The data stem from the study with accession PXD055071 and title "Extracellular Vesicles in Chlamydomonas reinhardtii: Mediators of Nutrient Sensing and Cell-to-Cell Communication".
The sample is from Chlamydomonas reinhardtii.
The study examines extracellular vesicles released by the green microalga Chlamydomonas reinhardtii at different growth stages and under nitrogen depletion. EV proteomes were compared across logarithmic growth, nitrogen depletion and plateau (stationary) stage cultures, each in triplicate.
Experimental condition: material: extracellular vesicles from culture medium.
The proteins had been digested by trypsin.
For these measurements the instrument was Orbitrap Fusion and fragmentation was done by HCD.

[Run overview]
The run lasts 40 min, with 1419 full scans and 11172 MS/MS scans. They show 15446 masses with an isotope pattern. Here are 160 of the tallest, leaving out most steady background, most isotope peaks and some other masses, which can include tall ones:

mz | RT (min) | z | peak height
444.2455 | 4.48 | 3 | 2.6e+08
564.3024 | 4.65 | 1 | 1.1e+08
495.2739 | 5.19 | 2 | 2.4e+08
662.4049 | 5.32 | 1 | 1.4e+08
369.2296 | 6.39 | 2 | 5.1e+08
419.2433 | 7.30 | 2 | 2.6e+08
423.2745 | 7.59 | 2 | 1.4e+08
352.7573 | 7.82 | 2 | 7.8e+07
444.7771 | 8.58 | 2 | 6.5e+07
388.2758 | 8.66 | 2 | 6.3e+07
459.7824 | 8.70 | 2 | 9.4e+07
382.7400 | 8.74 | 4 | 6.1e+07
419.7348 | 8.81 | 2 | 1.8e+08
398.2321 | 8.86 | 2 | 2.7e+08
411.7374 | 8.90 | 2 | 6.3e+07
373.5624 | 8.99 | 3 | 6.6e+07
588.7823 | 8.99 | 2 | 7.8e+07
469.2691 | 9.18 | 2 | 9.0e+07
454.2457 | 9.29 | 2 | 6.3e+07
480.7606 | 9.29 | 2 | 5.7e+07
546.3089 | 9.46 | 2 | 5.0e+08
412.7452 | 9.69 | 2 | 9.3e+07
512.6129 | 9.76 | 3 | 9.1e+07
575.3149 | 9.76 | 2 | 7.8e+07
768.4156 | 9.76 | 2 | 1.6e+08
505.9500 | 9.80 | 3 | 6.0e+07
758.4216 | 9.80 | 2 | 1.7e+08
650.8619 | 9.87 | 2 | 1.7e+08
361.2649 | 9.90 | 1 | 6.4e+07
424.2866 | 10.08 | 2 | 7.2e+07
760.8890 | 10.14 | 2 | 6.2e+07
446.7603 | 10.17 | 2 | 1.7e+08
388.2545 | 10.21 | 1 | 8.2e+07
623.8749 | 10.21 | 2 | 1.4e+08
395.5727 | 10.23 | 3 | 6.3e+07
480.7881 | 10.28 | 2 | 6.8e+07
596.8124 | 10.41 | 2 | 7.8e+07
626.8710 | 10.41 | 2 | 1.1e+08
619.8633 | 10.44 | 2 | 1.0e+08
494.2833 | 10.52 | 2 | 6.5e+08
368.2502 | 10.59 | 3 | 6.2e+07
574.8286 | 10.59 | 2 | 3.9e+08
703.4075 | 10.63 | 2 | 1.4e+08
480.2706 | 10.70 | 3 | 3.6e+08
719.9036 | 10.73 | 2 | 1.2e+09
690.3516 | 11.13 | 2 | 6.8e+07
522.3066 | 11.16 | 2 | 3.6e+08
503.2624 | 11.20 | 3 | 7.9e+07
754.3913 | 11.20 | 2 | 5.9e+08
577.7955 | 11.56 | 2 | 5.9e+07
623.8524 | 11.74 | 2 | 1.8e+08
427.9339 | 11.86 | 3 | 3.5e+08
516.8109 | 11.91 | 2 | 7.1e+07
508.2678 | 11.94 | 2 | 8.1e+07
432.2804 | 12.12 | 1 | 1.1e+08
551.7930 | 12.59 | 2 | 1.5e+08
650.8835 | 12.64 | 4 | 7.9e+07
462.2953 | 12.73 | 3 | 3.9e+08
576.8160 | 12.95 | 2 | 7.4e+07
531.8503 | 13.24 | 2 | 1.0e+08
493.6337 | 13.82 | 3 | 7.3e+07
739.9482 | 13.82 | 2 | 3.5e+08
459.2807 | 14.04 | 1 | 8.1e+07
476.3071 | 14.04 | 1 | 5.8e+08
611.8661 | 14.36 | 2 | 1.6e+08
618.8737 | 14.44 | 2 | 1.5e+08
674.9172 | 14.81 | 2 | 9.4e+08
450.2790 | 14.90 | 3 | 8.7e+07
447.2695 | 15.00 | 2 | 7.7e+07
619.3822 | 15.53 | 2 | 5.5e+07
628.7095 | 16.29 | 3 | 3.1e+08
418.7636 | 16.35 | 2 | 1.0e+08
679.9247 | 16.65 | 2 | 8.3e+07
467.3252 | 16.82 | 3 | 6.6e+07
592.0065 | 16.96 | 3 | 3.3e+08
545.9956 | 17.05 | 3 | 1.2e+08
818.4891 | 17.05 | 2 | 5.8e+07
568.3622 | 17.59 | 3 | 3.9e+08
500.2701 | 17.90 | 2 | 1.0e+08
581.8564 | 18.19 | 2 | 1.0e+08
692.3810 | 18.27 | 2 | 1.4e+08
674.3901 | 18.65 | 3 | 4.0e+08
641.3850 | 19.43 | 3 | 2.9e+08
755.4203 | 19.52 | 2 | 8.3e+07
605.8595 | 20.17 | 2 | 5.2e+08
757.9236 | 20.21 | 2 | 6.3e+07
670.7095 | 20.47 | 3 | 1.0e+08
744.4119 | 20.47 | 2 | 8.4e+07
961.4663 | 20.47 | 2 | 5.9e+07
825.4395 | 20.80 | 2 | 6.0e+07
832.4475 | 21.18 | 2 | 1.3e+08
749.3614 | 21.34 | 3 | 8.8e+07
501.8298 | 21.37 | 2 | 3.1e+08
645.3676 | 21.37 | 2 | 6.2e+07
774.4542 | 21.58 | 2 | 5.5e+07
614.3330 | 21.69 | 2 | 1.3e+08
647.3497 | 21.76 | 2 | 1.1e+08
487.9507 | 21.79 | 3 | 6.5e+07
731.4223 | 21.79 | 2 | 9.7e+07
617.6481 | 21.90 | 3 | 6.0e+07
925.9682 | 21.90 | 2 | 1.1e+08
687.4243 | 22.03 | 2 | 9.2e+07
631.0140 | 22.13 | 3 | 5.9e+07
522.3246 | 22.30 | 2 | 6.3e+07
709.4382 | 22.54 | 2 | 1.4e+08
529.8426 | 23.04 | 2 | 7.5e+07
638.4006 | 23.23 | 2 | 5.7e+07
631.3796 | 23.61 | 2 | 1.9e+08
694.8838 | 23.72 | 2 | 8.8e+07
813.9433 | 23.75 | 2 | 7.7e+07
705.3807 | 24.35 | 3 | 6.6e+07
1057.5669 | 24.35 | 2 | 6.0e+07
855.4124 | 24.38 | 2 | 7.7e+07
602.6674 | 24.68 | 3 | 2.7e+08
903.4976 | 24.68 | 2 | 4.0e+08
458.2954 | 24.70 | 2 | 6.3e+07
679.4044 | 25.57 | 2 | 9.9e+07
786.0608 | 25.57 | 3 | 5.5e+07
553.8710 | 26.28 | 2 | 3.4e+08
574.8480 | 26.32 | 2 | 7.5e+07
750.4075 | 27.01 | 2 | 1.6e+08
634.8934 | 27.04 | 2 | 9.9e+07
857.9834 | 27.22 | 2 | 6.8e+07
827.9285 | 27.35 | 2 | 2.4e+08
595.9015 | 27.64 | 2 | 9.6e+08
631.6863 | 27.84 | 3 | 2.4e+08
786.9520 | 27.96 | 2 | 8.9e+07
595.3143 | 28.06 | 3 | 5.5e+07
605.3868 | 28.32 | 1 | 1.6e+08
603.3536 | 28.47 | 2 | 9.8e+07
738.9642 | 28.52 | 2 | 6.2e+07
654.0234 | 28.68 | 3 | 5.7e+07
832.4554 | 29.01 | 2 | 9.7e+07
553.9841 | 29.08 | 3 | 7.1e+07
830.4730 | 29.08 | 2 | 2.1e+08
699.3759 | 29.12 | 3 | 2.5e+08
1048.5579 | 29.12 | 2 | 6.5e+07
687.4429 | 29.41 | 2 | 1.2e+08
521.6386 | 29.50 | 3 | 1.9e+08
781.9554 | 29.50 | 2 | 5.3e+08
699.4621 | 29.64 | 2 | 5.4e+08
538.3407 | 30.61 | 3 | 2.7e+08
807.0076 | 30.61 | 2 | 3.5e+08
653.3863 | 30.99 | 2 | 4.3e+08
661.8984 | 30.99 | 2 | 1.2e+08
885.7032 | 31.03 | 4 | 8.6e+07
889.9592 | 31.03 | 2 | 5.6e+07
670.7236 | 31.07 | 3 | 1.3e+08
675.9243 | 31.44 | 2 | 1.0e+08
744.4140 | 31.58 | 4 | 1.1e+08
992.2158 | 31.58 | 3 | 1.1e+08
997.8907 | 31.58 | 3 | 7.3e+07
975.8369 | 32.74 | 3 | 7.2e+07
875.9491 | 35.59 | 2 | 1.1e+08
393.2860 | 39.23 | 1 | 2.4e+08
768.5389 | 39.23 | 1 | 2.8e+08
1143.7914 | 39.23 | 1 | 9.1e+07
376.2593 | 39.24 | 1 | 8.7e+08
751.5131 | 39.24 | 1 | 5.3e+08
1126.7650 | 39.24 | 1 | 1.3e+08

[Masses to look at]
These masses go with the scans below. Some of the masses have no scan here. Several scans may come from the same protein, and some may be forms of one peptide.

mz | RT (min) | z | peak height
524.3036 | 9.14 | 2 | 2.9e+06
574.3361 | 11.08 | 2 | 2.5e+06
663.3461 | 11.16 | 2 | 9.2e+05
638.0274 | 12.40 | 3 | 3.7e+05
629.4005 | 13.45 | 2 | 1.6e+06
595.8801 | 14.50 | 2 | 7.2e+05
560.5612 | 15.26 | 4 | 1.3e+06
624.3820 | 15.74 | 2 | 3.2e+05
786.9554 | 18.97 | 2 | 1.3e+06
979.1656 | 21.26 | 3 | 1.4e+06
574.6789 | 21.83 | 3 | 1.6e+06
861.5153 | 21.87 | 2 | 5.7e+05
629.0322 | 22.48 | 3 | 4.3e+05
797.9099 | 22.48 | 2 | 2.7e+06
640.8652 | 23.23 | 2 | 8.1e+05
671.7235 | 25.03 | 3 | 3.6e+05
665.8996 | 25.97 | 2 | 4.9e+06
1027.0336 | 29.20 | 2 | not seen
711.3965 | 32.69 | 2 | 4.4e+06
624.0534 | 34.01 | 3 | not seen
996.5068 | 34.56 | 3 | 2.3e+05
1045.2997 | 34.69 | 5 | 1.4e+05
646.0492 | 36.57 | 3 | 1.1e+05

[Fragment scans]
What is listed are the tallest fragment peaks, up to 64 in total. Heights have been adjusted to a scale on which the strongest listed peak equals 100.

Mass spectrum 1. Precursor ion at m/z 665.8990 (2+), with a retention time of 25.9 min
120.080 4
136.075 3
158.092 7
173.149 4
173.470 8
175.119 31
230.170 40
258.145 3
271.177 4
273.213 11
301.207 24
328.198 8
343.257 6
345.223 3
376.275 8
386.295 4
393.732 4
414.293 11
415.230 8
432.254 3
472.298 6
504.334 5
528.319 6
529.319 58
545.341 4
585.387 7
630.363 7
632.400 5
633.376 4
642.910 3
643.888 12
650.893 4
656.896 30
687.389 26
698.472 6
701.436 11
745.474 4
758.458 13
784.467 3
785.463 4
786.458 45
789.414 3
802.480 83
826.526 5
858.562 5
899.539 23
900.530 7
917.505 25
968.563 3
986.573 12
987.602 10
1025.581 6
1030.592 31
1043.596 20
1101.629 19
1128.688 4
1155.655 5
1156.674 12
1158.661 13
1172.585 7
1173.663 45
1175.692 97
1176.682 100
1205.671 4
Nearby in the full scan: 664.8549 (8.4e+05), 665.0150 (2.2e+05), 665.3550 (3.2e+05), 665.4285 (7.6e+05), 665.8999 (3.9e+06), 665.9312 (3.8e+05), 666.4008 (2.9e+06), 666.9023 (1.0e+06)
Best candidate: [TMT6plex]-ALDTGVLSGLR (99%)
Source protein: Uncharacterized protein (CHLRE_09g396438v5, A0A2K3DEL6)
Peak identities:
  158.09 y1-NH3
  175.12 y1
  230.17 tag ion
  258.15 int TGV
  271.18 y2-NH3
  273.21 a1
  301.21 b1
  328.20 y3-NH3
  345.22 y3
  386.30 a2
  414.29 b2
  415.23 y4-NH3
  432.25 y4
  528.32 y5-NH3
  529.32 b3
  545.34 y5
  630.36 b4
  656.90 prec-H2O++
  687.39 b5
  701.44 y7
  758.46 a6
  784.47 y8-H2O
  786.46 b6
  802.48 y8
  899.54 b7
  917.51 y9
  968.56 b8-H2O
  986.57 b8
  1025.58 b9-H2O
  1030.59 y10
  1043.60 b9
  1128.69 a10
  1156.67 b10

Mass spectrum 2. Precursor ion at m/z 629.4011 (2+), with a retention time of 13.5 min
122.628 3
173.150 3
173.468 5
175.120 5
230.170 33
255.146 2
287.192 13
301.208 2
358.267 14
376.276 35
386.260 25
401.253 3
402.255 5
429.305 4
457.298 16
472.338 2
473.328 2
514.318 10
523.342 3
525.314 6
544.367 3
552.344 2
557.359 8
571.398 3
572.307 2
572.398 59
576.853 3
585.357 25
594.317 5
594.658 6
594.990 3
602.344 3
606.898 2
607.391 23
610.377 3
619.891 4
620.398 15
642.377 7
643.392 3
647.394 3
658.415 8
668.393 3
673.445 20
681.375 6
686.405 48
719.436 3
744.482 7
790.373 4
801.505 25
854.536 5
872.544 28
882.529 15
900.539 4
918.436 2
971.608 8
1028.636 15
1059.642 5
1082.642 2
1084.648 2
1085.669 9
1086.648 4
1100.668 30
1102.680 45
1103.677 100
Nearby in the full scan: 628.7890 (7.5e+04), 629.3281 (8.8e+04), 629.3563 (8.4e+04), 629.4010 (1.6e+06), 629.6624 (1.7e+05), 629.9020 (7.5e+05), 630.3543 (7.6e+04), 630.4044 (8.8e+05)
Best candidate: [TMT6plex]-GVAGATPVK[TMT6plex] (99%)
Source protein: Uncharacterized protein (CHLRE_09g396438v5, A0A2K3DEL6)
Peak identities:
  230.17 tag ion
  287.19 b1
  358.27 a2
  376.28 y1
  386.26 b2
  401.25 y6++
  429.31 a3
  457.30 b3
  514.32 b4
  557.36 a5
  572.40 y3
  585.36 b5
  620.40 prec-H2O++
  668.39 b6-H2O
  673.45 y4
  686.41 b6
  744.48 y5
  801.51 y6
  854.54 y7-H2O
  872.54 y7
  882.53 b8
  971.61 y8

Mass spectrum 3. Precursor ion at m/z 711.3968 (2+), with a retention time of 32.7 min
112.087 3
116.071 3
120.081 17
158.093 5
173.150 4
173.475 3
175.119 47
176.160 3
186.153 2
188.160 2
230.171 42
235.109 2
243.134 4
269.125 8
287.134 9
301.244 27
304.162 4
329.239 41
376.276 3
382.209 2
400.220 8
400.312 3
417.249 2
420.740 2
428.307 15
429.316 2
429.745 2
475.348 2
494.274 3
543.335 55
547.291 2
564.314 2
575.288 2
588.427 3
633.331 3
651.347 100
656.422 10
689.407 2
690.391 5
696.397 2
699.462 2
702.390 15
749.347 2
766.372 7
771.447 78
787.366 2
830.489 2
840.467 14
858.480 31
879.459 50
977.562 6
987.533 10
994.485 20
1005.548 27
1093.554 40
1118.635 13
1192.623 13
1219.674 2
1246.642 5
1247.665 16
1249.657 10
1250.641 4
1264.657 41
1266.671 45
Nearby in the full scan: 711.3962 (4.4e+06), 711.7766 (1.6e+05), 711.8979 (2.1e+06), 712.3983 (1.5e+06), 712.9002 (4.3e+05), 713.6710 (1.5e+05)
Best candidate: [TMT6plex]-VVDLDSFLER (99%)
Source protein: Phospholipase B-like (CHLRE_02g112150v5, A0A2K3E2Z7)
Peak identities:
  112.09 immonium R-NH3
  120.08 immonium F
  158.09 y1-NH3
  175.12 y1
  230.17 tag ion
  235.11 int SF
  243.13 int LE
  287.13 y2-NH3
  301.24 a1
  304.16 y2
  329.24 b1
  400.22 y3-NH3
  400.31 a2
  417.25 y3
  428.31 b2
  543.34 b3
  564.31 y4
  633.33 y5-H2O
  651.35 y5
  656.42 b4
  702.39 prec-H2O++
  749.35 y6-NH3
  766.37 y6
  771.45 b5
  830.49 a6
  840.47 b6-H2O
  858.48 b6
  879.46 y7
  987.53 b7-H2O
  994.49 y8
  1005.55 b7
  1093.55 y9
  1118.64 b8
  1219.67 a9
  1247.67 b9

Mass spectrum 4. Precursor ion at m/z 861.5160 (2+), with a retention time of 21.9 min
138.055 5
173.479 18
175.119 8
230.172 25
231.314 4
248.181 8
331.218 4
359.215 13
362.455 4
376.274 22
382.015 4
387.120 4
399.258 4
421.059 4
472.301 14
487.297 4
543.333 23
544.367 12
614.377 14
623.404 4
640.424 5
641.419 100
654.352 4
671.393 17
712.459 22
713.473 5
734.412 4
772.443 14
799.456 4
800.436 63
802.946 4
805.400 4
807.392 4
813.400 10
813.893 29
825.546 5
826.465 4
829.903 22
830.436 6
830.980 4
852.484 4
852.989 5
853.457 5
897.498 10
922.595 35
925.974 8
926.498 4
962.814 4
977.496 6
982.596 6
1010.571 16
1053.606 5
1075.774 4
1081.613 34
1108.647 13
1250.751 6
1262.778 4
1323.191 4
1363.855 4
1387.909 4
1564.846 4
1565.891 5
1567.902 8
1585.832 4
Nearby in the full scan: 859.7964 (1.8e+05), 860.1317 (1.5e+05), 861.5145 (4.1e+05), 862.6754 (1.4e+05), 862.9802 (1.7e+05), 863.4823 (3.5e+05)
Best candidate: [TMT6plex]-ELAAGEPIAPPAK[TMT6plex] (99%)
Source protein: Hemerythrin-like domain-containing protein (CHLRE_01g013500v5, A8HPF1)
Peak identities:
  230.17 tag ion
  331.22 a1
  359.22 b1
  376.27 y1
  472.30 b2
  543.33 b3
  544.37 y3
  614.38 b4
  641.42 y4
  671.39 b5
  712.46 y5
  772.44 a6
  800.44 b6
  825.55 y6
  852.99 prec-NH3++
  897.50 b7
  922.60 y7
  1010.57 b8
  1081.61 b9
  1108.65 y9
  1250.75 y11

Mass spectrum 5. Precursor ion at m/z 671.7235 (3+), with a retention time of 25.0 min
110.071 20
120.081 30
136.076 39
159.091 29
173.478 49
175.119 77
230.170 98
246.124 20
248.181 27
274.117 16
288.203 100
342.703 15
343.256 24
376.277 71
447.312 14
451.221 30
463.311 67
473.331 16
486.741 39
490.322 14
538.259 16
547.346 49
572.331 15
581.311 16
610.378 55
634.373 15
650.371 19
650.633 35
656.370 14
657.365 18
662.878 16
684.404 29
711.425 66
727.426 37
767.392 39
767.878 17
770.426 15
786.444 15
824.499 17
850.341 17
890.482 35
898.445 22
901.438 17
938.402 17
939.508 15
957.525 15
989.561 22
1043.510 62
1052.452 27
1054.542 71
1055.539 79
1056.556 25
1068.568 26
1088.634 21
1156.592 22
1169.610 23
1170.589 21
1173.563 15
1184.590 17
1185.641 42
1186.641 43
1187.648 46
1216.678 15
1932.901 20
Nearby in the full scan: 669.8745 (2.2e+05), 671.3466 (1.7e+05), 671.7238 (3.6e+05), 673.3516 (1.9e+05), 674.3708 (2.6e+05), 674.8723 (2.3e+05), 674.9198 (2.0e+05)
Best candidate: [TMT6plex]-LAPTDYVVQLHGGGK[TMT6plex] (99%)
Source protein: Apyrase (CHLRE_06g273500v5, A0A2K3DNI0)
Peak identities:
  110.07 immonium H
  136.08 immonium Y
  230.17 tag ion
  342.70 y5++
  343.26 b1
  376.28 y1
  490.32 y3
  547.35 y4
  684.40 y5
  727.43 b5
  890.48 b6
  989.56 b7
  1088.63 b8
  1216.68 b9

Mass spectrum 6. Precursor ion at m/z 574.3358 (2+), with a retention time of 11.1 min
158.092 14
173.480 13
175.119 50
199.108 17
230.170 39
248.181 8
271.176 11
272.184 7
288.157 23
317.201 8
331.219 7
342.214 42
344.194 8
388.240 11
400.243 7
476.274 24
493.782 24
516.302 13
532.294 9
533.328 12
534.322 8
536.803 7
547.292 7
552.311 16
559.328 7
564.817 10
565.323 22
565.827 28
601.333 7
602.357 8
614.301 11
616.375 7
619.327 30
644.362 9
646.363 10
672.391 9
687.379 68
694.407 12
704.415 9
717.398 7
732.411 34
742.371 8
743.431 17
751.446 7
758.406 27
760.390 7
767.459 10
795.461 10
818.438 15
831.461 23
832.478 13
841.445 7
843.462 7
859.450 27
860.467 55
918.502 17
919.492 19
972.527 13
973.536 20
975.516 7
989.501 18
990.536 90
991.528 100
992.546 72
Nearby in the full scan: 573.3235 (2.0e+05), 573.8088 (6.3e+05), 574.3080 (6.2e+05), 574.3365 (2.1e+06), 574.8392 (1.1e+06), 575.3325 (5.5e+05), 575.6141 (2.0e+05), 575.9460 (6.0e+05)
Best candidate: [TMT6plex]-STNSIQIR (98%)
Source protein: Coatomer subunit alpha (CHLRE_13g565850v5, A0A2K3CZA0)
Peak identities:
  158.09 y1-NH3
  175.12 y1
  230.17 tag ion
  271.18 y2-NH3
  317.20 b1
  400.24 b2-H2O
  532.29 b3
  565.32 prec-H2O++
  565.83 prec-NH3++
  616.38 y5
  619.33 b4
  704.42 a5
  732.41 b5
  831.46 y7
  860.47 b6
  973.54 b7
Probable co-eluting peptide: [TMT6plex]-TSEVASGLR (2+), giving b3 547.29, b4 646.36, b5 717.40, y8 818.44

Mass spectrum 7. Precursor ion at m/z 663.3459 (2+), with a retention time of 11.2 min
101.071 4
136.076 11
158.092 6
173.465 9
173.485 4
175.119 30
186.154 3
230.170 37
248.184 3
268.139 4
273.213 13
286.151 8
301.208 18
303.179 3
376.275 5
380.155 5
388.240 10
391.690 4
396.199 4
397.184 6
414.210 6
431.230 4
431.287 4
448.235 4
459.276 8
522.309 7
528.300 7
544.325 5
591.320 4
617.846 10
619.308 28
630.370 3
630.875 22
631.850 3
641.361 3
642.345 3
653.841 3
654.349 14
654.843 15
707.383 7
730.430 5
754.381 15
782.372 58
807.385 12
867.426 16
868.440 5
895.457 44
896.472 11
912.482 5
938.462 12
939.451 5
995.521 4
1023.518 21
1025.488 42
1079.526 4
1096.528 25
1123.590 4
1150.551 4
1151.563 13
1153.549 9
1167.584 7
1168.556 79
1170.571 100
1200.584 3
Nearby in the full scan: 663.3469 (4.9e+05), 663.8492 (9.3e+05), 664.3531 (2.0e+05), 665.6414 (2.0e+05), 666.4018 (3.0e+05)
Best candidate: [TMT6plex]-ASAC[Carbamidomethyl]YLQQR (99%)
Source protein: Uncharacterized protein (CHLRE_09g396438v5, A0A2K3DEL6)
Peak identities:
  101.07 immonium Q
  136.08 immonium Y
  158.09 y1-NH3
  175.12 y1
  230.17 tag ion
  273.21 a1
  286.15 y2-NH3
  301.21 b1
  303.18 y2
  388.24 b2
  414.21 y3-NH3
  431.23 y3
  431.29 a3
  459.28 b3
  544.33 y4
  619.31 b4
  654.35 prec-H2O++
  654.84 prec-NH3++
  707.38 y5
  754.38 a5
  782.37 b5
  867.43 y6
  895.46 b6
  938.46 y7
  995.52 a7
  1023.52 b7
  1025.49 y8
  1151.56 b8

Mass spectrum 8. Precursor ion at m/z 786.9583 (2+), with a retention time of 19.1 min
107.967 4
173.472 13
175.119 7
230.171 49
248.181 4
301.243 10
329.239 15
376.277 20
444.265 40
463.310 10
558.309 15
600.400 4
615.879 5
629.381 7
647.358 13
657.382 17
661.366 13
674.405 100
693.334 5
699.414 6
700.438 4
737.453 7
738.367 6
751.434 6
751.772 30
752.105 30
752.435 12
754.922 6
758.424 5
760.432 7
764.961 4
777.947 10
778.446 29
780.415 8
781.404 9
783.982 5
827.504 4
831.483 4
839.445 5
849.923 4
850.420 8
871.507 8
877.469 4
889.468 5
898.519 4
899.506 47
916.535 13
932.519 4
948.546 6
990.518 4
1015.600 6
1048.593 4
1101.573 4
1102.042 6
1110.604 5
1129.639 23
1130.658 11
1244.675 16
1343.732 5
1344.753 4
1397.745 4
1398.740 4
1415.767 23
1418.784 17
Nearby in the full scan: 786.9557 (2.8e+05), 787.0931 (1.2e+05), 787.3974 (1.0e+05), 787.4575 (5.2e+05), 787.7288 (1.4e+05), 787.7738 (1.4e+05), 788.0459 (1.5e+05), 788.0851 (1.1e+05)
Best candidate: [TMT6plex]-VN[Deamidated]NVEIPNSK[TMT6plex] (99%)
Source protein: Uncharacterized protein (CHLRE_12g493950v5, A8JDP6)
Peak identities:
  230.17 tag ion
  301.24 a1
  329.24 b1
  376.28 y1
  444.27 b2
  463.31 y2
  558.31 b3
  629.38 a4
  657.38 b4
  674.41 y4
  777.95 prec-H2O++
  778.45 prec-NH3++
  871.51 a6
  898.52 y6-H2O
  899.51 b6
  916.54 y6
  1015.60 y7
  1110.60 b8
  1129.64 y8
  1244.68 y9

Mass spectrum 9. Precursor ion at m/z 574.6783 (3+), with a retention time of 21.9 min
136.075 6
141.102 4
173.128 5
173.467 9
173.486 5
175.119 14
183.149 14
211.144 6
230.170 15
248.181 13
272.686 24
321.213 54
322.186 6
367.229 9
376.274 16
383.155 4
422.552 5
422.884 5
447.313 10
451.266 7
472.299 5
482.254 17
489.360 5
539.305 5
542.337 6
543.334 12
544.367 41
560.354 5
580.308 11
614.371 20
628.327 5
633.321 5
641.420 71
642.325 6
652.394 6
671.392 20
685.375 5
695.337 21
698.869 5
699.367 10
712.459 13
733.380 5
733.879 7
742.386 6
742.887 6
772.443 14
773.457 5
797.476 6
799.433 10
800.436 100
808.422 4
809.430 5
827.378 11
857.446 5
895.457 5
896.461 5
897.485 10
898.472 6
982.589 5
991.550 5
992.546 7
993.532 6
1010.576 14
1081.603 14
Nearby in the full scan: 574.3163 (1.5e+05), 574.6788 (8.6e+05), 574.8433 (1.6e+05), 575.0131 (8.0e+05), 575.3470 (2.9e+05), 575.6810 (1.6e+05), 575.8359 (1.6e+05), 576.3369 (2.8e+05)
The same neutral mass as scan 4, at another charge and at about the same time. The peaks in common include scan 4's b6, b7, b8, b9, y1, y3, y4 and y5.
Best candidate: [TMT6plex]-ELAAGEPIAPPAK[TMT6plex] (99%)
Source protein: Hemerythrin-like domain-containing protein (CHLRE_01g013500v5, A8HPF1)
Peak identities:
  183.15 int PI-CO
  211.14 int PI
  230.17 tag ion
  272.69 y3++
  321.21 y4++
  376.27 y1
  447.31 y2
  472.30 b2
  543.33 b3
  544.37 y3
  614.37 b4
  641.42 y4
  671.39 b5
  712.46 y5
  772.44 a6
  800.44 b6
  897.49 b7
  992.55 b8-H2O
  1010.58 b8
  1081.60 b9

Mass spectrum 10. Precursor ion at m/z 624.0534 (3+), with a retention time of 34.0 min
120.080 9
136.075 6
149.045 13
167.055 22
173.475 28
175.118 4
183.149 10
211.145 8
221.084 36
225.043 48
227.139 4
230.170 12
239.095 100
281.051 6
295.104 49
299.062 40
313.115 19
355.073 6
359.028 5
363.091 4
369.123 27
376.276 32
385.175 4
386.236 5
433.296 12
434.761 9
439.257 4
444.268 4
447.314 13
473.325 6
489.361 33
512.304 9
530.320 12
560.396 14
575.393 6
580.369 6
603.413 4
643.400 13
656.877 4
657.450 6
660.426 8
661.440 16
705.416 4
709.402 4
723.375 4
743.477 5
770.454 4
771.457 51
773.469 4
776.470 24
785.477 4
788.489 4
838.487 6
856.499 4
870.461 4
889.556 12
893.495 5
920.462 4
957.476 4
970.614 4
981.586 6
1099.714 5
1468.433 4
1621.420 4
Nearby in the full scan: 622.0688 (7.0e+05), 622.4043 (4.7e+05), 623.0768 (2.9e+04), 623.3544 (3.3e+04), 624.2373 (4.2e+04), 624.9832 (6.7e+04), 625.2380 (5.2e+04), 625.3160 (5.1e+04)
Best candidate: [TMT6plex]-AAASLQPLIDTALK[TMT6plex] (99%)
Source protein: Apyrase (CHLRE_06g273500v5, A0A2K3DNI0)
Peak identities:
  230.17 tag ion
  376.28 y1
  439.26 int PLID
  489.36 y2
  512.30 b4-H2O
  530.32 b4
  560.40 y3
  643.40 b5
  661.44 y4
  771.46 b6
  776.47 y5
  785.48 y13++
  889.56 y6
  981.59 b8

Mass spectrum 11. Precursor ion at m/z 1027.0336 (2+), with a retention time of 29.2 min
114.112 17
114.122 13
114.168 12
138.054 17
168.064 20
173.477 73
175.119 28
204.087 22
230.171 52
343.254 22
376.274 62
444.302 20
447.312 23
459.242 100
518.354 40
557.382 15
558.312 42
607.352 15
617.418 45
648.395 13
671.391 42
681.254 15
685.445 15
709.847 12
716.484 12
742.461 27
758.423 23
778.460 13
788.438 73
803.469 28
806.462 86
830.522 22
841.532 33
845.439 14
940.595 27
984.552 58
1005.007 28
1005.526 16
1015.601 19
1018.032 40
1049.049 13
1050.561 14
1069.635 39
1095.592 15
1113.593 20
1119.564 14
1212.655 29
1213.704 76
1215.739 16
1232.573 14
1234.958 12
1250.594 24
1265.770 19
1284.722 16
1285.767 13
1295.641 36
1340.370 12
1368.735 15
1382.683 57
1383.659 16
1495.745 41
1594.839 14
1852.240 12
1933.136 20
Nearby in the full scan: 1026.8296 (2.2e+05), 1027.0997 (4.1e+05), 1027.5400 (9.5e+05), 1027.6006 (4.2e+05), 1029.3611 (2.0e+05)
Best candidate: [TMT6plex]-NDVLSSGC[Carbamidomethyl]STPASFILR (90%)
Source protein: Peptidase S8/S53 domain-containing protein (CHLRE_03g145827v5, A0A2K3DVD5)
Peak identities:
  175.12 y1
  230.17 tag ion
  459.24 b2
  558.31 b3
  671.39 b4
  758.42 b5
  803.47 y7
  1018.03 prec-H2O++
  1232.57 b10-H2O
  1250.59 b10
  1295.64 y12
  1382.68 y13
  1495.75 y14
  1594.84 y15

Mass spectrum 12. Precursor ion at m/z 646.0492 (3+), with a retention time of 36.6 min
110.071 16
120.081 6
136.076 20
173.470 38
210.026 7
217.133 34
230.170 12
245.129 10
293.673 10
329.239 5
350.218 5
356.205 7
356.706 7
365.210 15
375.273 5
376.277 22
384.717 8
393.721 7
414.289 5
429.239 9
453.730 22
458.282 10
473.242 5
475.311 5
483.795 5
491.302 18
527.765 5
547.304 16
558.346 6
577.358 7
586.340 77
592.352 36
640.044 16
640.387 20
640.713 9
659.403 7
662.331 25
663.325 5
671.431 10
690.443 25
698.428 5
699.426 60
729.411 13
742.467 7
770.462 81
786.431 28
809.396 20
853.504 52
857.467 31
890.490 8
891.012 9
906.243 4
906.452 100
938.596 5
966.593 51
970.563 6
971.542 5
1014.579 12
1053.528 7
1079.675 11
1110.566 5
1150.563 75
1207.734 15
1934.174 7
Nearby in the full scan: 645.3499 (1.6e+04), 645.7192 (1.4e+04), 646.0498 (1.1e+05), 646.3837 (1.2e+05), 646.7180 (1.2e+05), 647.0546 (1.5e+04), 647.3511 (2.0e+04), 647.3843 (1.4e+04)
Best candidate: [TMT6plex]-LSFLYLIAGHTDK[TMT6plex] (99%)
Source protein: Coatomer subunit alpha (CHLRE_13g565850v5, A0A2K3CZA0)
Peak identities:
  110.07 immonium H
  120.08 immonium F
  136.08 immonium Y
  230.17 tag ion
  356.21 y4-H2O++
  365.21 y4++
  376.28 y1
  384.72 y5-H2O++
  393.72 y5++
  429.24 y6++
  491.30 y2
  577.36 b3
  592.35 y3
  640.04 prec-H2O+++
  690.44 b4
  729.41 y4
  786.43 y5
  853.50 b5
  857.47 y6
  938.60 a6
  966.59 b6
  970.56 y7
  1079.68 b7
  1207.73 b9

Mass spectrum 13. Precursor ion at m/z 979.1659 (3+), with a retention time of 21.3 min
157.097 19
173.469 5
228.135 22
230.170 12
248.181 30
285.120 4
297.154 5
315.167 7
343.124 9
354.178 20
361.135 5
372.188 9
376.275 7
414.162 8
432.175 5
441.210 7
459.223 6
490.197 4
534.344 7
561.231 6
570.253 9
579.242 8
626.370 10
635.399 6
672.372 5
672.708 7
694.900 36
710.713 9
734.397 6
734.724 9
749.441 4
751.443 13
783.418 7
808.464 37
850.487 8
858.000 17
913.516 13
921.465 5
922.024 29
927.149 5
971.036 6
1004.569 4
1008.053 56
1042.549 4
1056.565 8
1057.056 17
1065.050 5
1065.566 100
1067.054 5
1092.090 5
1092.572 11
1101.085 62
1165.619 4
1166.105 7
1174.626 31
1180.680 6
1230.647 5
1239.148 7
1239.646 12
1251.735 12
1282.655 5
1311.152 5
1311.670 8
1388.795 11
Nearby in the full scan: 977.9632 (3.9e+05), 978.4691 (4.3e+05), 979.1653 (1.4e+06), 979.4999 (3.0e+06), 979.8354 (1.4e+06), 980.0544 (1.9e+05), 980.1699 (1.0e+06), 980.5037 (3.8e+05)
Best candidate: unknown

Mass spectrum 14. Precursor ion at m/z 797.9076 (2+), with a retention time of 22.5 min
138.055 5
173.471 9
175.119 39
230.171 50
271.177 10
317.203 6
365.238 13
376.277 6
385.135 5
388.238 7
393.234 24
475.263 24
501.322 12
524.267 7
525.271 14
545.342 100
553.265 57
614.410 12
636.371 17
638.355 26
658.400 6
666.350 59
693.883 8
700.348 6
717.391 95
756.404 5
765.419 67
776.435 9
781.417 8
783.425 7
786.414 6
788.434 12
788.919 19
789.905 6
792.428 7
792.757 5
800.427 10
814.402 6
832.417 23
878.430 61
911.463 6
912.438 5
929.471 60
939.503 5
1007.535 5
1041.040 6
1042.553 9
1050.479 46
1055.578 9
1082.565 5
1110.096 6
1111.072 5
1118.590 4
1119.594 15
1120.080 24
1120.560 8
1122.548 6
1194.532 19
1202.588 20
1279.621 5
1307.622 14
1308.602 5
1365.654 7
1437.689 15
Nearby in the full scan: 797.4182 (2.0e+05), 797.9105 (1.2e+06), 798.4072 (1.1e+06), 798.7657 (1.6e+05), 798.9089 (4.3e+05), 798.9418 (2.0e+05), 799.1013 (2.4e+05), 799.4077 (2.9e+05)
Best candidate: [TMT6plex]-YC[Carbamidomethyl]LPN[Deamidated]GDSGIIR (99%)
Source protein: Coatomer subunit alpha (CHLRE_13g565850v5, A0A2K3CZA0)
Peak identities:
  175.12 y1
  230.17 tag ion
  271.18 y2-NH3
  365.24 a1
  385.14 int PN[Deamidated]GD
  393.23 b1
  525.27 a2
  545.34 y5
  553.27 b2
  638.36 a3
  666.35 b3
  717.39 y7
  814.40 y8-H2O
  832.42 y8
  878.43 b5
  911.46 y9-H2O
  912.44 y9-NH3
  929.47 y9
  1042.55 y10
  1050.48 b7
  1194.53 b9
  1202.59 y11
  1279.62 a10
  1307.62 b10

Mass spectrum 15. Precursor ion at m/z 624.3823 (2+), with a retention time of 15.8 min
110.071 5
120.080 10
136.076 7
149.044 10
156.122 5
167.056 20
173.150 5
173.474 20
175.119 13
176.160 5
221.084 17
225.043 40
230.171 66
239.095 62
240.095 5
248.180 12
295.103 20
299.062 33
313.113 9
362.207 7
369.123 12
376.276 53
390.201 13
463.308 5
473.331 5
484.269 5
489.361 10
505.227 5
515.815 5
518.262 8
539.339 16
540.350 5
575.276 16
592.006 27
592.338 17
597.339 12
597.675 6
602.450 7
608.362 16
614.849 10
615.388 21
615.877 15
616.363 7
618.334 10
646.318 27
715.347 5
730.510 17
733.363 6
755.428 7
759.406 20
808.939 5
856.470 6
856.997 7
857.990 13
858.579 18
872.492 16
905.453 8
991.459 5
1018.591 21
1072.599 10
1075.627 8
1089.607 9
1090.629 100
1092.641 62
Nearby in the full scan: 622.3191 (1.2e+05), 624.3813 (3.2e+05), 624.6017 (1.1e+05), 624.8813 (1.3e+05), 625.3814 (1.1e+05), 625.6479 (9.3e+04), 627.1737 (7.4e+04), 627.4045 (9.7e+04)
Best candidate: [TMT6plex]-C[Carbamidomethyl]QGAILK[TMT6plex] (99%)
Source protein: Phosphoenolpyruvate carboxylase 2 (Ppc2, Q6R2V6)
Peak identities:
  230.17 tag ion
  362.21 a1
  376.28 y1
  390.20 b1
  489.36 y2
  518.26 b2
  575.28 b3
  602.45 y3
  615.88 prec-NH3++
  646.32 b4
  730.51 y5
  759.41 b5
  872.49 b6

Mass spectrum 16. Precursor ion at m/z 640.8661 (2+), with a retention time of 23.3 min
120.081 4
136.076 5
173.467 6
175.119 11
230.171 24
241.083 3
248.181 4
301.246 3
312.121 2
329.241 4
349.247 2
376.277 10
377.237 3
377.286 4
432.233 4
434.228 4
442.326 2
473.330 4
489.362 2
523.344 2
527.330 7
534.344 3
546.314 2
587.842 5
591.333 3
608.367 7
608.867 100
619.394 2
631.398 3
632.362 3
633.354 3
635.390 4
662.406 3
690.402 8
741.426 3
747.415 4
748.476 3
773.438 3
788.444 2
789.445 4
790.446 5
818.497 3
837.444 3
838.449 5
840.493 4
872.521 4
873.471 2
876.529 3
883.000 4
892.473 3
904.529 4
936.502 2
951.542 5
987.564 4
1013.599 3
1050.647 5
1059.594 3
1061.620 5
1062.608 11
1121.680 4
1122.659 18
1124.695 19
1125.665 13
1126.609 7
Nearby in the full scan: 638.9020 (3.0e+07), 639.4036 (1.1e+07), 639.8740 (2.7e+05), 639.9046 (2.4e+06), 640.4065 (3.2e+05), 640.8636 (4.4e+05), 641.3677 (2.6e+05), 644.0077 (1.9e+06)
Best candidate: [TMT6plex]-FVVDM[Oxidation]VVAR (90%)
Source protein: Uncharacterized protein (CHLRE_09g396438v5, A0A2K3DEL6)
Peak identities:
  120.08 immonium F
  175.12 y1
  230.17 tag ion
  349.25 a1
  377.24 b1
  527.33 y5-CH4SO
  591.33 y5
  608.87 prec-CH4SO++
  632.36 prec-NH3++
  662.41 a4
  690.40 b4
  741.43 y7-CH4SO
  773.44 b5-CH4SO
  837.44 b5
  840.49 y8-CH4SO
  936.50 b6

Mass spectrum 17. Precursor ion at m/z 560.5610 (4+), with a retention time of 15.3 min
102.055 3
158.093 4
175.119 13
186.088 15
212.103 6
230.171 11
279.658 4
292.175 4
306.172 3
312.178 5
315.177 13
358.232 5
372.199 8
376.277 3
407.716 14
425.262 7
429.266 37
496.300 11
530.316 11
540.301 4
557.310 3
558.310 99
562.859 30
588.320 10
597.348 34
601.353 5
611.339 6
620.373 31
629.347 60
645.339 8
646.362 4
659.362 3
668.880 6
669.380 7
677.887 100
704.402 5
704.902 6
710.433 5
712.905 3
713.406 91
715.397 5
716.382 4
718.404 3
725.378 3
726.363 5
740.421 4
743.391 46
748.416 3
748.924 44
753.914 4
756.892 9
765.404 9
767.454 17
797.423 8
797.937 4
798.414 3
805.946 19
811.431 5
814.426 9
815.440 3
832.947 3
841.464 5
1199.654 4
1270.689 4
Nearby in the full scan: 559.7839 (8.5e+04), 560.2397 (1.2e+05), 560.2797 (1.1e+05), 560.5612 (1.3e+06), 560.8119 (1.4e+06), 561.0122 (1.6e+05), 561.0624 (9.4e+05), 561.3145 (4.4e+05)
Best candidate: [TMT6plex]-AGAEANAADDK[TMT6plex]GLTALHR (99%)
Source protein: Uncharacterized protein (CHLRE_17g735350v5, A0A2K3CRC2)
Peak identities:
  102.06 immonium E
  158.09 y1-NH3
  175.12 y1
  186.09 int AN
  230.17 tag ion
  312.18 y2
  358.23 b2
  425.26 y3
  429.27 b3
  496.30 y4
  530.32 a4
  540.30 b4-H2O
  558.31 b4
  562.86 y8++
  588.32 int DDK[TMT6plex]
  597.35 y5
  601.35 a5
  611.34 b5-H2O
  620.37 y9++
  629.35 b5
  645.34 int DDK[TMT6plex]G
  659.36 int ADDK[TMT6plex]
  668.88 y10-H2O++
  669.38 y10-NH3++
  677.89 y10++
  704.40 y11-H2O++
  704.90 y11-H2O++ isotope
  710.43 y6
  713.41 y11++
  715.40 a6
  725.38 b6-H2O
  726.36 b6-NH3
  743.39 b6
  748.92 y12++
  756.89 b12-NH3++
  765.40 b12++
  767.45 y7
  805.95 y13++
  814.43 b7
  832.95 y14-NH3++
  841.46 y14++

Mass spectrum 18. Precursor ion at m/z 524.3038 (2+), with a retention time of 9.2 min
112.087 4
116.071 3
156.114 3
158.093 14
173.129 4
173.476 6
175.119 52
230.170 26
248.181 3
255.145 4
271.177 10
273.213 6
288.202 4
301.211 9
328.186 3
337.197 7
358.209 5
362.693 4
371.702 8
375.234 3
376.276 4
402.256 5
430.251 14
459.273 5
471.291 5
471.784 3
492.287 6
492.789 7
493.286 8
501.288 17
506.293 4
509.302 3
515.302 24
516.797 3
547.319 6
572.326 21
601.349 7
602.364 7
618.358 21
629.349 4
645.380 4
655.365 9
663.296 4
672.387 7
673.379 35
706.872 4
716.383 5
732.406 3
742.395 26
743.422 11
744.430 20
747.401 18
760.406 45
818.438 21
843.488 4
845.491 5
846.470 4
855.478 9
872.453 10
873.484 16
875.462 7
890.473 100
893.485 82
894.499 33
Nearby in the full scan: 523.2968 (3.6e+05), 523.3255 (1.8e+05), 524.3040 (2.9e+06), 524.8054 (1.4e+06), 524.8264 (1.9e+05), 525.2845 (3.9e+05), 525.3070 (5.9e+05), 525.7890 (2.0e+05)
Best candidate: [TMT6plex]-AEAATSLR (99%)
Source protein: Peptidase S8/S53 domain-containing protein (CHLRE_03g145827v5, A0A2K3DVD5)
Peak identities:
  112.09 immonium R-NH3
  158.09 y1-NH3
  175.12 y1
  230.17 tag ion
  271.18 y2-NH3
  273.21 a1
  288.20 y2
  301.21 b1
  358.21 y3-NH3
  375.23 y3
  402.26 a2
  430.25 b2
  501.29 b3
  515.30 prec-H2O++
  547.32 y5
  572.33 b4
  618.36 y6
  645.38 a5
  655.37 b5-H2O
  673.38 b5
  732.41 a6
  742.40 b6-H2O
  747.40 y7
  760.41 b6
  845.49 a7
  855.48 b7-H2O
  873.48 b7

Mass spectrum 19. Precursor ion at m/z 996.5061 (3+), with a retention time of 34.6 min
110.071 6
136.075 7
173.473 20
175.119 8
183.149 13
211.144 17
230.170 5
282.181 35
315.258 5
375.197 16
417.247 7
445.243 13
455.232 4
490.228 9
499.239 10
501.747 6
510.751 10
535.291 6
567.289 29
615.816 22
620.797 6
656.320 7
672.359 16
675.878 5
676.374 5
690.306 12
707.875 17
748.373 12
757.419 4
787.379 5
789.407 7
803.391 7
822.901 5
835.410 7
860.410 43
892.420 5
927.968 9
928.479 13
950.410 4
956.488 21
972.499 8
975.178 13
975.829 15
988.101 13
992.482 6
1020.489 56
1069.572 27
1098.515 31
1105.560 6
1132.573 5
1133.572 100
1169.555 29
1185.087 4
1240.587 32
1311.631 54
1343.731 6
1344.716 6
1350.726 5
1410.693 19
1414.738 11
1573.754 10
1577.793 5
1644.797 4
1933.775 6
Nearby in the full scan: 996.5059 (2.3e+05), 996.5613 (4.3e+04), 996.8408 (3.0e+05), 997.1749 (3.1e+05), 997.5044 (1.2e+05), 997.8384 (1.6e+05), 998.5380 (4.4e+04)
Best candidate: [TMT6plex]-IM[Oxidation]EESGQLPLAYVAAATHGLAEDAER (99%)
Source protein: Coatomer subunit alpha (CHLRE_13g565850v5, A0A2K3CZA0)
Peak identities:
  110.07 immonium H
  136.08 immonium Y
  175.12 y1
  183.15 int LP-CO
  211.14 int LP
  230.17 tag ion
  282.18 int PLA
  315.26 a1
  375.20 y3
  445.24 int PLAY
  490.23 y4
  499.24 y9++
  620.80 y12++
  656.32 y13++
  690.31 y6
  748.37 b4
  787.38 y15++
  803.39 y7
  822.90 y16++
  835.41 b5
  860.41 y8
  892.42 b6
  927.97 y18++
  956.49 b7-CH4SO
  1020.49 b7
  1069.57 b8-CH4SO
  1098.52 y10
  1133.57 b8
  1169.56 y11
  1185.09 y23++
  1240.59 y12
  1311.63 y13
  1410.69 y14
  1414.74 b11
  1573.75 y15
  1577.79 b12
  1644.80 y16

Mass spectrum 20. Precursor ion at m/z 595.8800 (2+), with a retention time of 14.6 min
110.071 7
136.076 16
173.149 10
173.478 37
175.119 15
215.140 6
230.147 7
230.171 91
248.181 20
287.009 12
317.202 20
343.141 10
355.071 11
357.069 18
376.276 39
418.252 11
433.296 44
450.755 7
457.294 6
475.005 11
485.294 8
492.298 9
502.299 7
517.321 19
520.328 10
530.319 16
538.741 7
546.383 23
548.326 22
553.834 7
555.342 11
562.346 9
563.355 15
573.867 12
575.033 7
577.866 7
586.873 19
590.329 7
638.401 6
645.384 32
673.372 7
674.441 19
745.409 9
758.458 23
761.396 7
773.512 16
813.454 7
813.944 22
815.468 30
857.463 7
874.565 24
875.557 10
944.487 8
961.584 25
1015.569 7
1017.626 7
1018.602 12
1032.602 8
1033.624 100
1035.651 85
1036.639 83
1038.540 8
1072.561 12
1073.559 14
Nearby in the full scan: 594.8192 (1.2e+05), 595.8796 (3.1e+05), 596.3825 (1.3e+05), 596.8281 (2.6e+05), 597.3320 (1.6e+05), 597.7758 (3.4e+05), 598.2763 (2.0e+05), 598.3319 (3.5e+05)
Best candidate: [TMT6plex]-STVQLGK[TMT6plex] (99%)
Source protein: Uncharacterized protein (CHLRE_09g396438v5, A0A2K3DEL6)
Peak identities:
  230.17 tag ion
  317.20 b1
  376.28 y1
  418.25 b2
  433.30 y2
  517.32 b3
  546.38 y3
  586.87 prec-H2O++
  645.38 b4
  674.44 y4
  758.46 b5
  773.51 y5
  815.47 b6
  874.57 y6

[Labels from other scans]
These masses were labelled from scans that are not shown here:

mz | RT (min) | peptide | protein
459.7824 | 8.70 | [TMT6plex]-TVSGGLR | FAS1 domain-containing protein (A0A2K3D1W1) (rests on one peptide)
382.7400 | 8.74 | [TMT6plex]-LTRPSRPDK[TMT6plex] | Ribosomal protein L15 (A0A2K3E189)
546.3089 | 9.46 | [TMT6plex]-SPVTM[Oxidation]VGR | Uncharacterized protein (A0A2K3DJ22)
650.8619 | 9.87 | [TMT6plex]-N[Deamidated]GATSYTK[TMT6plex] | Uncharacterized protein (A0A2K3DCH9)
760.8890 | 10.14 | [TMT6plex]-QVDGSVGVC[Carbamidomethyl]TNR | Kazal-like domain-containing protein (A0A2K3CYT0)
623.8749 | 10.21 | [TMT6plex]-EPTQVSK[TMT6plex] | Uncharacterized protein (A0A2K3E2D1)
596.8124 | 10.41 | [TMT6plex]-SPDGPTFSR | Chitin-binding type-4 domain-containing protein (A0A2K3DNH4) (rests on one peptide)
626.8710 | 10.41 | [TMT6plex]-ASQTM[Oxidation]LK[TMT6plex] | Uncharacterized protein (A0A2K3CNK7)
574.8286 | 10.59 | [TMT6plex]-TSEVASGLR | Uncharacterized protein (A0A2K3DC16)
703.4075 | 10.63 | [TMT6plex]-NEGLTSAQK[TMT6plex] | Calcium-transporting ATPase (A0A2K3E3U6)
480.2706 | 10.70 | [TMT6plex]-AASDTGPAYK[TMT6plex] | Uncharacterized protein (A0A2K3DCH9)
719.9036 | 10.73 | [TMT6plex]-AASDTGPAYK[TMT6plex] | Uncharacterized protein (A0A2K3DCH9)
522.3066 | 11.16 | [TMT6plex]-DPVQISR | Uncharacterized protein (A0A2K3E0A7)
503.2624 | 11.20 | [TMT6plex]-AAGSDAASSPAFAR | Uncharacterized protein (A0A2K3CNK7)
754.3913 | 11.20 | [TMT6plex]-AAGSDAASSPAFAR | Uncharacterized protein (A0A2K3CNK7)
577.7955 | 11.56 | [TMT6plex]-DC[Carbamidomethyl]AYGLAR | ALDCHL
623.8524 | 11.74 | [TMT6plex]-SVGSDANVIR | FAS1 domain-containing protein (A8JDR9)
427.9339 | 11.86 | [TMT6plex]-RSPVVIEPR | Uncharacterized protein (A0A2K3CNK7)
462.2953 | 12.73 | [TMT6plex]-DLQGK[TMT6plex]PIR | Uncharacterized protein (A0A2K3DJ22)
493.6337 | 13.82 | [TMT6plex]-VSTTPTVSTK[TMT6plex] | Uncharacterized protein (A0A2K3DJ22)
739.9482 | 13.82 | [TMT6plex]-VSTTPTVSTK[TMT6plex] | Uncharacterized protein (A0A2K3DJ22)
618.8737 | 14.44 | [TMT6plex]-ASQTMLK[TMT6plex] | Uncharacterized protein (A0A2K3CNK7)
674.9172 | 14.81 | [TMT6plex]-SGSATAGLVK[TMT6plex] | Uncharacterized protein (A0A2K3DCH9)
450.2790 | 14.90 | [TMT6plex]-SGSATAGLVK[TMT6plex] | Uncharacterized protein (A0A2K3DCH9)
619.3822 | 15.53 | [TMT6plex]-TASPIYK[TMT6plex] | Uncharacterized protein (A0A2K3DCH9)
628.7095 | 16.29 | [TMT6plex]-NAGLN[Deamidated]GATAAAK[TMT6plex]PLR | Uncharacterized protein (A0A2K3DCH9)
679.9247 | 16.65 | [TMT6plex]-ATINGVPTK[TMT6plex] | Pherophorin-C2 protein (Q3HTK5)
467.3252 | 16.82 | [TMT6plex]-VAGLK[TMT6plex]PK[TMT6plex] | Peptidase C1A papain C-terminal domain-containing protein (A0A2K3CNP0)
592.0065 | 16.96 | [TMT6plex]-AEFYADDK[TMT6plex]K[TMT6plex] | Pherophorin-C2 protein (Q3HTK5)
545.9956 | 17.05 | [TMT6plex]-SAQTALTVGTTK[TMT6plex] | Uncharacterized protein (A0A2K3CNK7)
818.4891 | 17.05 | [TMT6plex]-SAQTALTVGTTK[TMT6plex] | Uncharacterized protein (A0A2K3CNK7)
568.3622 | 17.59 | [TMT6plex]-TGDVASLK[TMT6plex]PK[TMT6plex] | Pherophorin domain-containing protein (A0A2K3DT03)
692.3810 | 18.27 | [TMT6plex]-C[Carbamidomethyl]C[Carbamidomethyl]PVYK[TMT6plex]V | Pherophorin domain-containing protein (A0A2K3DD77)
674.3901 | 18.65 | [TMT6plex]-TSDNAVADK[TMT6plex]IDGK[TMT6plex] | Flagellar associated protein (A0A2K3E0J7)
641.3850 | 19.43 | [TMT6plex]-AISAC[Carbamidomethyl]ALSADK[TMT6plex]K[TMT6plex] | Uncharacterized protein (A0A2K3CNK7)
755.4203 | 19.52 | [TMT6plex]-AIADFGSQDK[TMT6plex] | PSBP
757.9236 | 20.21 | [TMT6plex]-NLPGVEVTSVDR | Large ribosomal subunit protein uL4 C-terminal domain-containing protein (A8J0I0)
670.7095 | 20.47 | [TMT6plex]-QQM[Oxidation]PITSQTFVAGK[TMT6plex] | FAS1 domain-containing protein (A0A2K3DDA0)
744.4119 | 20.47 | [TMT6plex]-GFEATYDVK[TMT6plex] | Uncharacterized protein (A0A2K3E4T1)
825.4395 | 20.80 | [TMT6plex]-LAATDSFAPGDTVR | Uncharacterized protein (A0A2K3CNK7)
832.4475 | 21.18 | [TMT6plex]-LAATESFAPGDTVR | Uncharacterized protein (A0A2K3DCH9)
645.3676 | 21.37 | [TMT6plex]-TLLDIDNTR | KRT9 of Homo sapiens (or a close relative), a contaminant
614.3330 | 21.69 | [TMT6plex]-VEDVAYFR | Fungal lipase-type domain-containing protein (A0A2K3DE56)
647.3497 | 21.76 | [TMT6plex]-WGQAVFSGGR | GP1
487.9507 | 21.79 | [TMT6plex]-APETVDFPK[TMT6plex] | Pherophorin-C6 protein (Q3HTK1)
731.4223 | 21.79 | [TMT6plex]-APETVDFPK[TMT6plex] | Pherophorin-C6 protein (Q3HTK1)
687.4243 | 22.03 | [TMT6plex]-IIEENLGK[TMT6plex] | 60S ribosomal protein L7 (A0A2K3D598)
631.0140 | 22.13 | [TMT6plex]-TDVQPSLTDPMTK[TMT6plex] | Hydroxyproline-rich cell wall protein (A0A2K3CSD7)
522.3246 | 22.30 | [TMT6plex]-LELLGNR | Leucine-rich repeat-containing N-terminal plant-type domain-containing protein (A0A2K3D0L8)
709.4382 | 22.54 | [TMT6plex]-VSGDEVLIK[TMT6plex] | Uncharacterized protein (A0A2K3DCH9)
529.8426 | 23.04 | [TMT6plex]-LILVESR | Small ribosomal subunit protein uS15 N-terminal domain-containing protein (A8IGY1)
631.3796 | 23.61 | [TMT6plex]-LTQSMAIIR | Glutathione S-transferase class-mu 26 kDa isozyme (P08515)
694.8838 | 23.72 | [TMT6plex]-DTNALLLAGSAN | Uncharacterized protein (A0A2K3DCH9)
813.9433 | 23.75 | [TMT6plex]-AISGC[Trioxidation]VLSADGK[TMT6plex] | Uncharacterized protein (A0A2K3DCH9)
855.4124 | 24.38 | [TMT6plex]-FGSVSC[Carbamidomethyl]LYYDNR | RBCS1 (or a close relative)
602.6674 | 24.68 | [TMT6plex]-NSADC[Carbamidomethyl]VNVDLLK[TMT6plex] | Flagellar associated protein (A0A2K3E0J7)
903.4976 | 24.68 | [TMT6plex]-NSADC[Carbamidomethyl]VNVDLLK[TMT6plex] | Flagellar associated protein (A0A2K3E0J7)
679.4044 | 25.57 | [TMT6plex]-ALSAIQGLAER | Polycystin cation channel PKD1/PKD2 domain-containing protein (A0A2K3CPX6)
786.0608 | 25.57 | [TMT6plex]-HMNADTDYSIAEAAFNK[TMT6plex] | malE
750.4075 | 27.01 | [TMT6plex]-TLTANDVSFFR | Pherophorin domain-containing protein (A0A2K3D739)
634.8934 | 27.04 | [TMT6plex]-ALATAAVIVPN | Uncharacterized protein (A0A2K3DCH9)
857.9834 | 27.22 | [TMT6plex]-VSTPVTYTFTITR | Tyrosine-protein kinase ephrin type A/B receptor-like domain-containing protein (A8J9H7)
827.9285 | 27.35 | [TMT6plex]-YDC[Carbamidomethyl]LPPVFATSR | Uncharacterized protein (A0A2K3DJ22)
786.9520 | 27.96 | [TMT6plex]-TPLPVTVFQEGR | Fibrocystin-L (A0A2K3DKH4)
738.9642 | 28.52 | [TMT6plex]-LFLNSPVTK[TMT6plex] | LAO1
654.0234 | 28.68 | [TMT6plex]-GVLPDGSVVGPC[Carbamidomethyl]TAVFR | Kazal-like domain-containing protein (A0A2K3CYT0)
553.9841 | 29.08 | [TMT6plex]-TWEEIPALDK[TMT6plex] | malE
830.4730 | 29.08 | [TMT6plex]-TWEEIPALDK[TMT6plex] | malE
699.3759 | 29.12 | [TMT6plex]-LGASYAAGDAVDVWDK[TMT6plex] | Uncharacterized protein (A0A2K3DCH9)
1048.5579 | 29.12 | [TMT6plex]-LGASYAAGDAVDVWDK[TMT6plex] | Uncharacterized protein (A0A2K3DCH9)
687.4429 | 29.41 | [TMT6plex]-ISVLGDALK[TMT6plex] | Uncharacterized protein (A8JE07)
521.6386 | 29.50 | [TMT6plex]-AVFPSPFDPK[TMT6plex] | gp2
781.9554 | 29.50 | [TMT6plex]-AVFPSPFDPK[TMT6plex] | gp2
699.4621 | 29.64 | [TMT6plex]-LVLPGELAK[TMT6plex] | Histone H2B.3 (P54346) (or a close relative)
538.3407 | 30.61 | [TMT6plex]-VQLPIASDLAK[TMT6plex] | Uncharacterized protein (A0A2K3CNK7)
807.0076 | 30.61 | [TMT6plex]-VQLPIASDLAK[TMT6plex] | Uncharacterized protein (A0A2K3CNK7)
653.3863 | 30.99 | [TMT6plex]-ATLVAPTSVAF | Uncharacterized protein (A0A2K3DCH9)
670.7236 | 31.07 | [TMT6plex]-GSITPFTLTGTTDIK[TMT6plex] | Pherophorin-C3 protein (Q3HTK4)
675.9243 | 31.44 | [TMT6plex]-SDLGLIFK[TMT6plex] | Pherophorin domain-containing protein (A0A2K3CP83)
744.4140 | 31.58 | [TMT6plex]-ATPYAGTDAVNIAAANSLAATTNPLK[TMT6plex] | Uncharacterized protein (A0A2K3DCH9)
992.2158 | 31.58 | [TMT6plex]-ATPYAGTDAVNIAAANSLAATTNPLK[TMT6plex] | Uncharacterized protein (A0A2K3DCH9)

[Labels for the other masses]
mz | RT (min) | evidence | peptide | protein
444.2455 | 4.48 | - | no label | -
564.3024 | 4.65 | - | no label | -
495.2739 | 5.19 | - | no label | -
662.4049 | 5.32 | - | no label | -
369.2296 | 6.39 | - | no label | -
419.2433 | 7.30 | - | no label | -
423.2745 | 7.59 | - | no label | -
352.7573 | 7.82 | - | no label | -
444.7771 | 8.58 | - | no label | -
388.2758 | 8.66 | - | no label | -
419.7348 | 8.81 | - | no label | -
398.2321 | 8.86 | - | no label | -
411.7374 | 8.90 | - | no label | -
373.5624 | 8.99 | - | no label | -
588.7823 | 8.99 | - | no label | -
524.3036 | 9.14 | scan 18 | [TMT6plex]-AEAATSLR | Peptidase S8/S53 domain-containing protein (A0A2K3DVD5)
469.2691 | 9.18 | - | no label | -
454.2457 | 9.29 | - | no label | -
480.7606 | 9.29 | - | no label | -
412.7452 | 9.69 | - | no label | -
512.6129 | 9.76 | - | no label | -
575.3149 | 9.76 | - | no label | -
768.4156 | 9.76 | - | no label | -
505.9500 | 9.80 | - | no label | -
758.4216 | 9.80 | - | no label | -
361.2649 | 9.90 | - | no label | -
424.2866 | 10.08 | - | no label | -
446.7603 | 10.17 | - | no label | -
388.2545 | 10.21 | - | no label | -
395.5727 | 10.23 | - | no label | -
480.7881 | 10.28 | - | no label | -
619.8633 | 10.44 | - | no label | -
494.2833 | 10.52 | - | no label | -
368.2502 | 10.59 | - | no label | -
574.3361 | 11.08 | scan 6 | [TMT6plex]-STNSIQIR | Coatomer subunit alpha (A0A2K3CZA0)
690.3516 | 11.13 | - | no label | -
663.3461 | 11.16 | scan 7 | [TMT6plex]-ASAC[Carbamidomethyl]YLQQR | Uncharacterized protein (A0A2K3DEL6)
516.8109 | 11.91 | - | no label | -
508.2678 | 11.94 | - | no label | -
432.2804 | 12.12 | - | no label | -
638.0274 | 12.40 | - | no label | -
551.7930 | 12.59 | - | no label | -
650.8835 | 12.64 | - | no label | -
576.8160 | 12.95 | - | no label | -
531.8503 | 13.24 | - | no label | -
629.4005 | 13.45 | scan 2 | [TMT6plex]-GVAGATPVK[TMT6plex] | Uncharacterized protein (A0A2K3DEL6)
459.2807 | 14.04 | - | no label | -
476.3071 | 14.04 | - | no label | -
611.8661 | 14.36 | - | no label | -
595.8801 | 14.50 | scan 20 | [TMT6plex]-STVQLGK[TMT6plex] | Uncharacterized protein (A0A2K3DEL6)
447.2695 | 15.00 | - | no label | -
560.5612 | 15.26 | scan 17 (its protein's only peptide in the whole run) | [TMT6plex]-AGAEANAADDK[TMT6plex]GLTALHR | Uncharacterized protein (A0A2K3CRC2) (rests on one peptide)
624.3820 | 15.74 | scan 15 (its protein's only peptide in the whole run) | [TMT6plex]-C[Carbamidomethyl]QGAILK[TMT6plex] | Ppc2 (rests on one peptide)
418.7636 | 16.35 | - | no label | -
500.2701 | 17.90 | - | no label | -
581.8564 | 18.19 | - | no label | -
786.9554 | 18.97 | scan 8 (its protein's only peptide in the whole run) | [TMT6plex]-VN[Deamidated]NVEIPNSK[TMT6plex] | Uncharacterized protein (A8JDP6) (rests on one peptide)
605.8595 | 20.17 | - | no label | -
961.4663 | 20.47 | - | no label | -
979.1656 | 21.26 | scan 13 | no label | -
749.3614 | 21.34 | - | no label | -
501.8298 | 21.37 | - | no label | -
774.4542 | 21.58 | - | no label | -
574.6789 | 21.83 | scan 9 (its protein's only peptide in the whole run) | [TMT6plex]-ELAAGEPIAPPAK[TMT6plex] | Hemerythrin-like domain-containing protein (A8HPF1) (rests on one peptide)
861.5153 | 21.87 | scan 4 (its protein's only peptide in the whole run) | [TMT6plex]-ELAAGEPIAPPAK[TMT6plex] | Hemerythrin-like domain-containing protein (A8HPF1) (rests on one peptide)
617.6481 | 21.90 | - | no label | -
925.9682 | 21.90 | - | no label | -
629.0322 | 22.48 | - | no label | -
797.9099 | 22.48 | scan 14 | [TMT6plex]-YC[Carbamidomethyl]LPN[Deamidated]GDSGIIR | Coatomer subunit alpha (A0A2K3CZA0)
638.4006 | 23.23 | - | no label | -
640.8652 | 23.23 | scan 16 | [TMT6plex]-FVVDM[Oxidation]VVAR | Uncharacterized protein (A0A2K3DEL6)
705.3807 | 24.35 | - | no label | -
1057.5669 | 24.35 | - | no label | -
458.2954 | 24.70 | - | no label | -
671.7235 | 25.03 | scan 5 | [TMT6plex]-LAPTDYVVQLHGGGK[TMT6plex] | Apyrase (A0A2K3DNI0)
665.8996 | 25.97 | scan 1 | [TMT6plex]-ALDTGVLSGLR | Uncharacterized protein (A0A2K3DEL6)
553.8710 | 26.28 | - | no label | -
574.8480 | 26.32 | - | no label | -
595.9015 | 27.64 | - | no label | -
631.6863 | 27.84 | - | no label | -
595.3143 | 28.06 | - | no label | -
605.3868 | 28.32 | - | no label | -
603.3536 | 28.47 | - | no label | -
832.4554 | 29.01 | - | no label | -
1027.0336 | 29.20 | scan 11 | [TMT6plex]-NDVLSSGC[Carbamidomethyl]STPASFILR | Peptidase S8/S53 domain-containing protein (A0A2K3DVD5)
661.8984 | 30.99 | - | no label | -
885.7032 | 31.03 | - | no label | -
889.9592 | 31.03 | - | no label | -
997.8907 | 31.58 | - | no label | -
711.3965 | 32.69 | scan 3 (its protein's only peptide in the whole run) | [TMT6plex]-VVDLDSFLER | Phospholipase B-like (A0A2K3E2Z7) (rests on one peptide)
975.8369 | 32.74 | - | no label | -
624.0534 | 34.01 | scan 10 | [TMT6plex]-AAASLQPLIDTALK[TMT6plex] | Apyrase (A0A2K3DNI0)
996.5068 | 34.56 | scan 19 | [TMT6plex]-IM[Oxidation]EESGQLPLAYVAAATHGLAEDAER | Coatomer subunit alpha (A0A2K3CZA0)
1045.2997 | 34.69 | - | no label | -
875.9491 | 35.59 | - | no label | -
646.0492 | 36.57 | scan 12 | [TMT6plex]-LSFLYLIAGHTDK[TMT6plex] | Coatomer subunit alpha (A0A2K3CZA0)
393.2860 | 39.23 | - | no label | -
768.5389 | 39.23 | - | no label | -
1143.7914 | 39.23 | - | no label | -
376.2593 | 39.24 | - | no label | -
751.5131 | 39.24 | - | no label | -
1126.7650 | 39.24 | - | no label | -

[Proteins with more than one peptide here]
- Scans 1, 2, 7, 16 and 20: 5 peptides of Uncharacterized protein (CHLRE_09g396438v5, A0A2K3DEL6). These scans cover residues 20-28, 260-266, 767-775, 1377-1387 and 1748-1756 of its 1939 residues.
- Scans 5 and 10: 2 peptides of Apyrase (CHLRE_06g273500v5, A0A2K3DNI0). These scans cover residues 119-132 and 237-251 of its 463 residues.
- Scans 6, 12, 14 and 19: 4 peptides of Coatomer subunit alpha (CHLRE_13g565850v5, A0A2K3CZA0). These scans cover residues 432-439, 554-565, 706-718 and 751-776 of its 1245 residues.
- Scans 11 and 18: 2 peptides of Peptidase S8/S53 domain-containing protein (CHLRE_03g145827v5, A0A2K3DVD5). These scans cover residues 1013-1029 and 1089-1096 of its 1512 residues.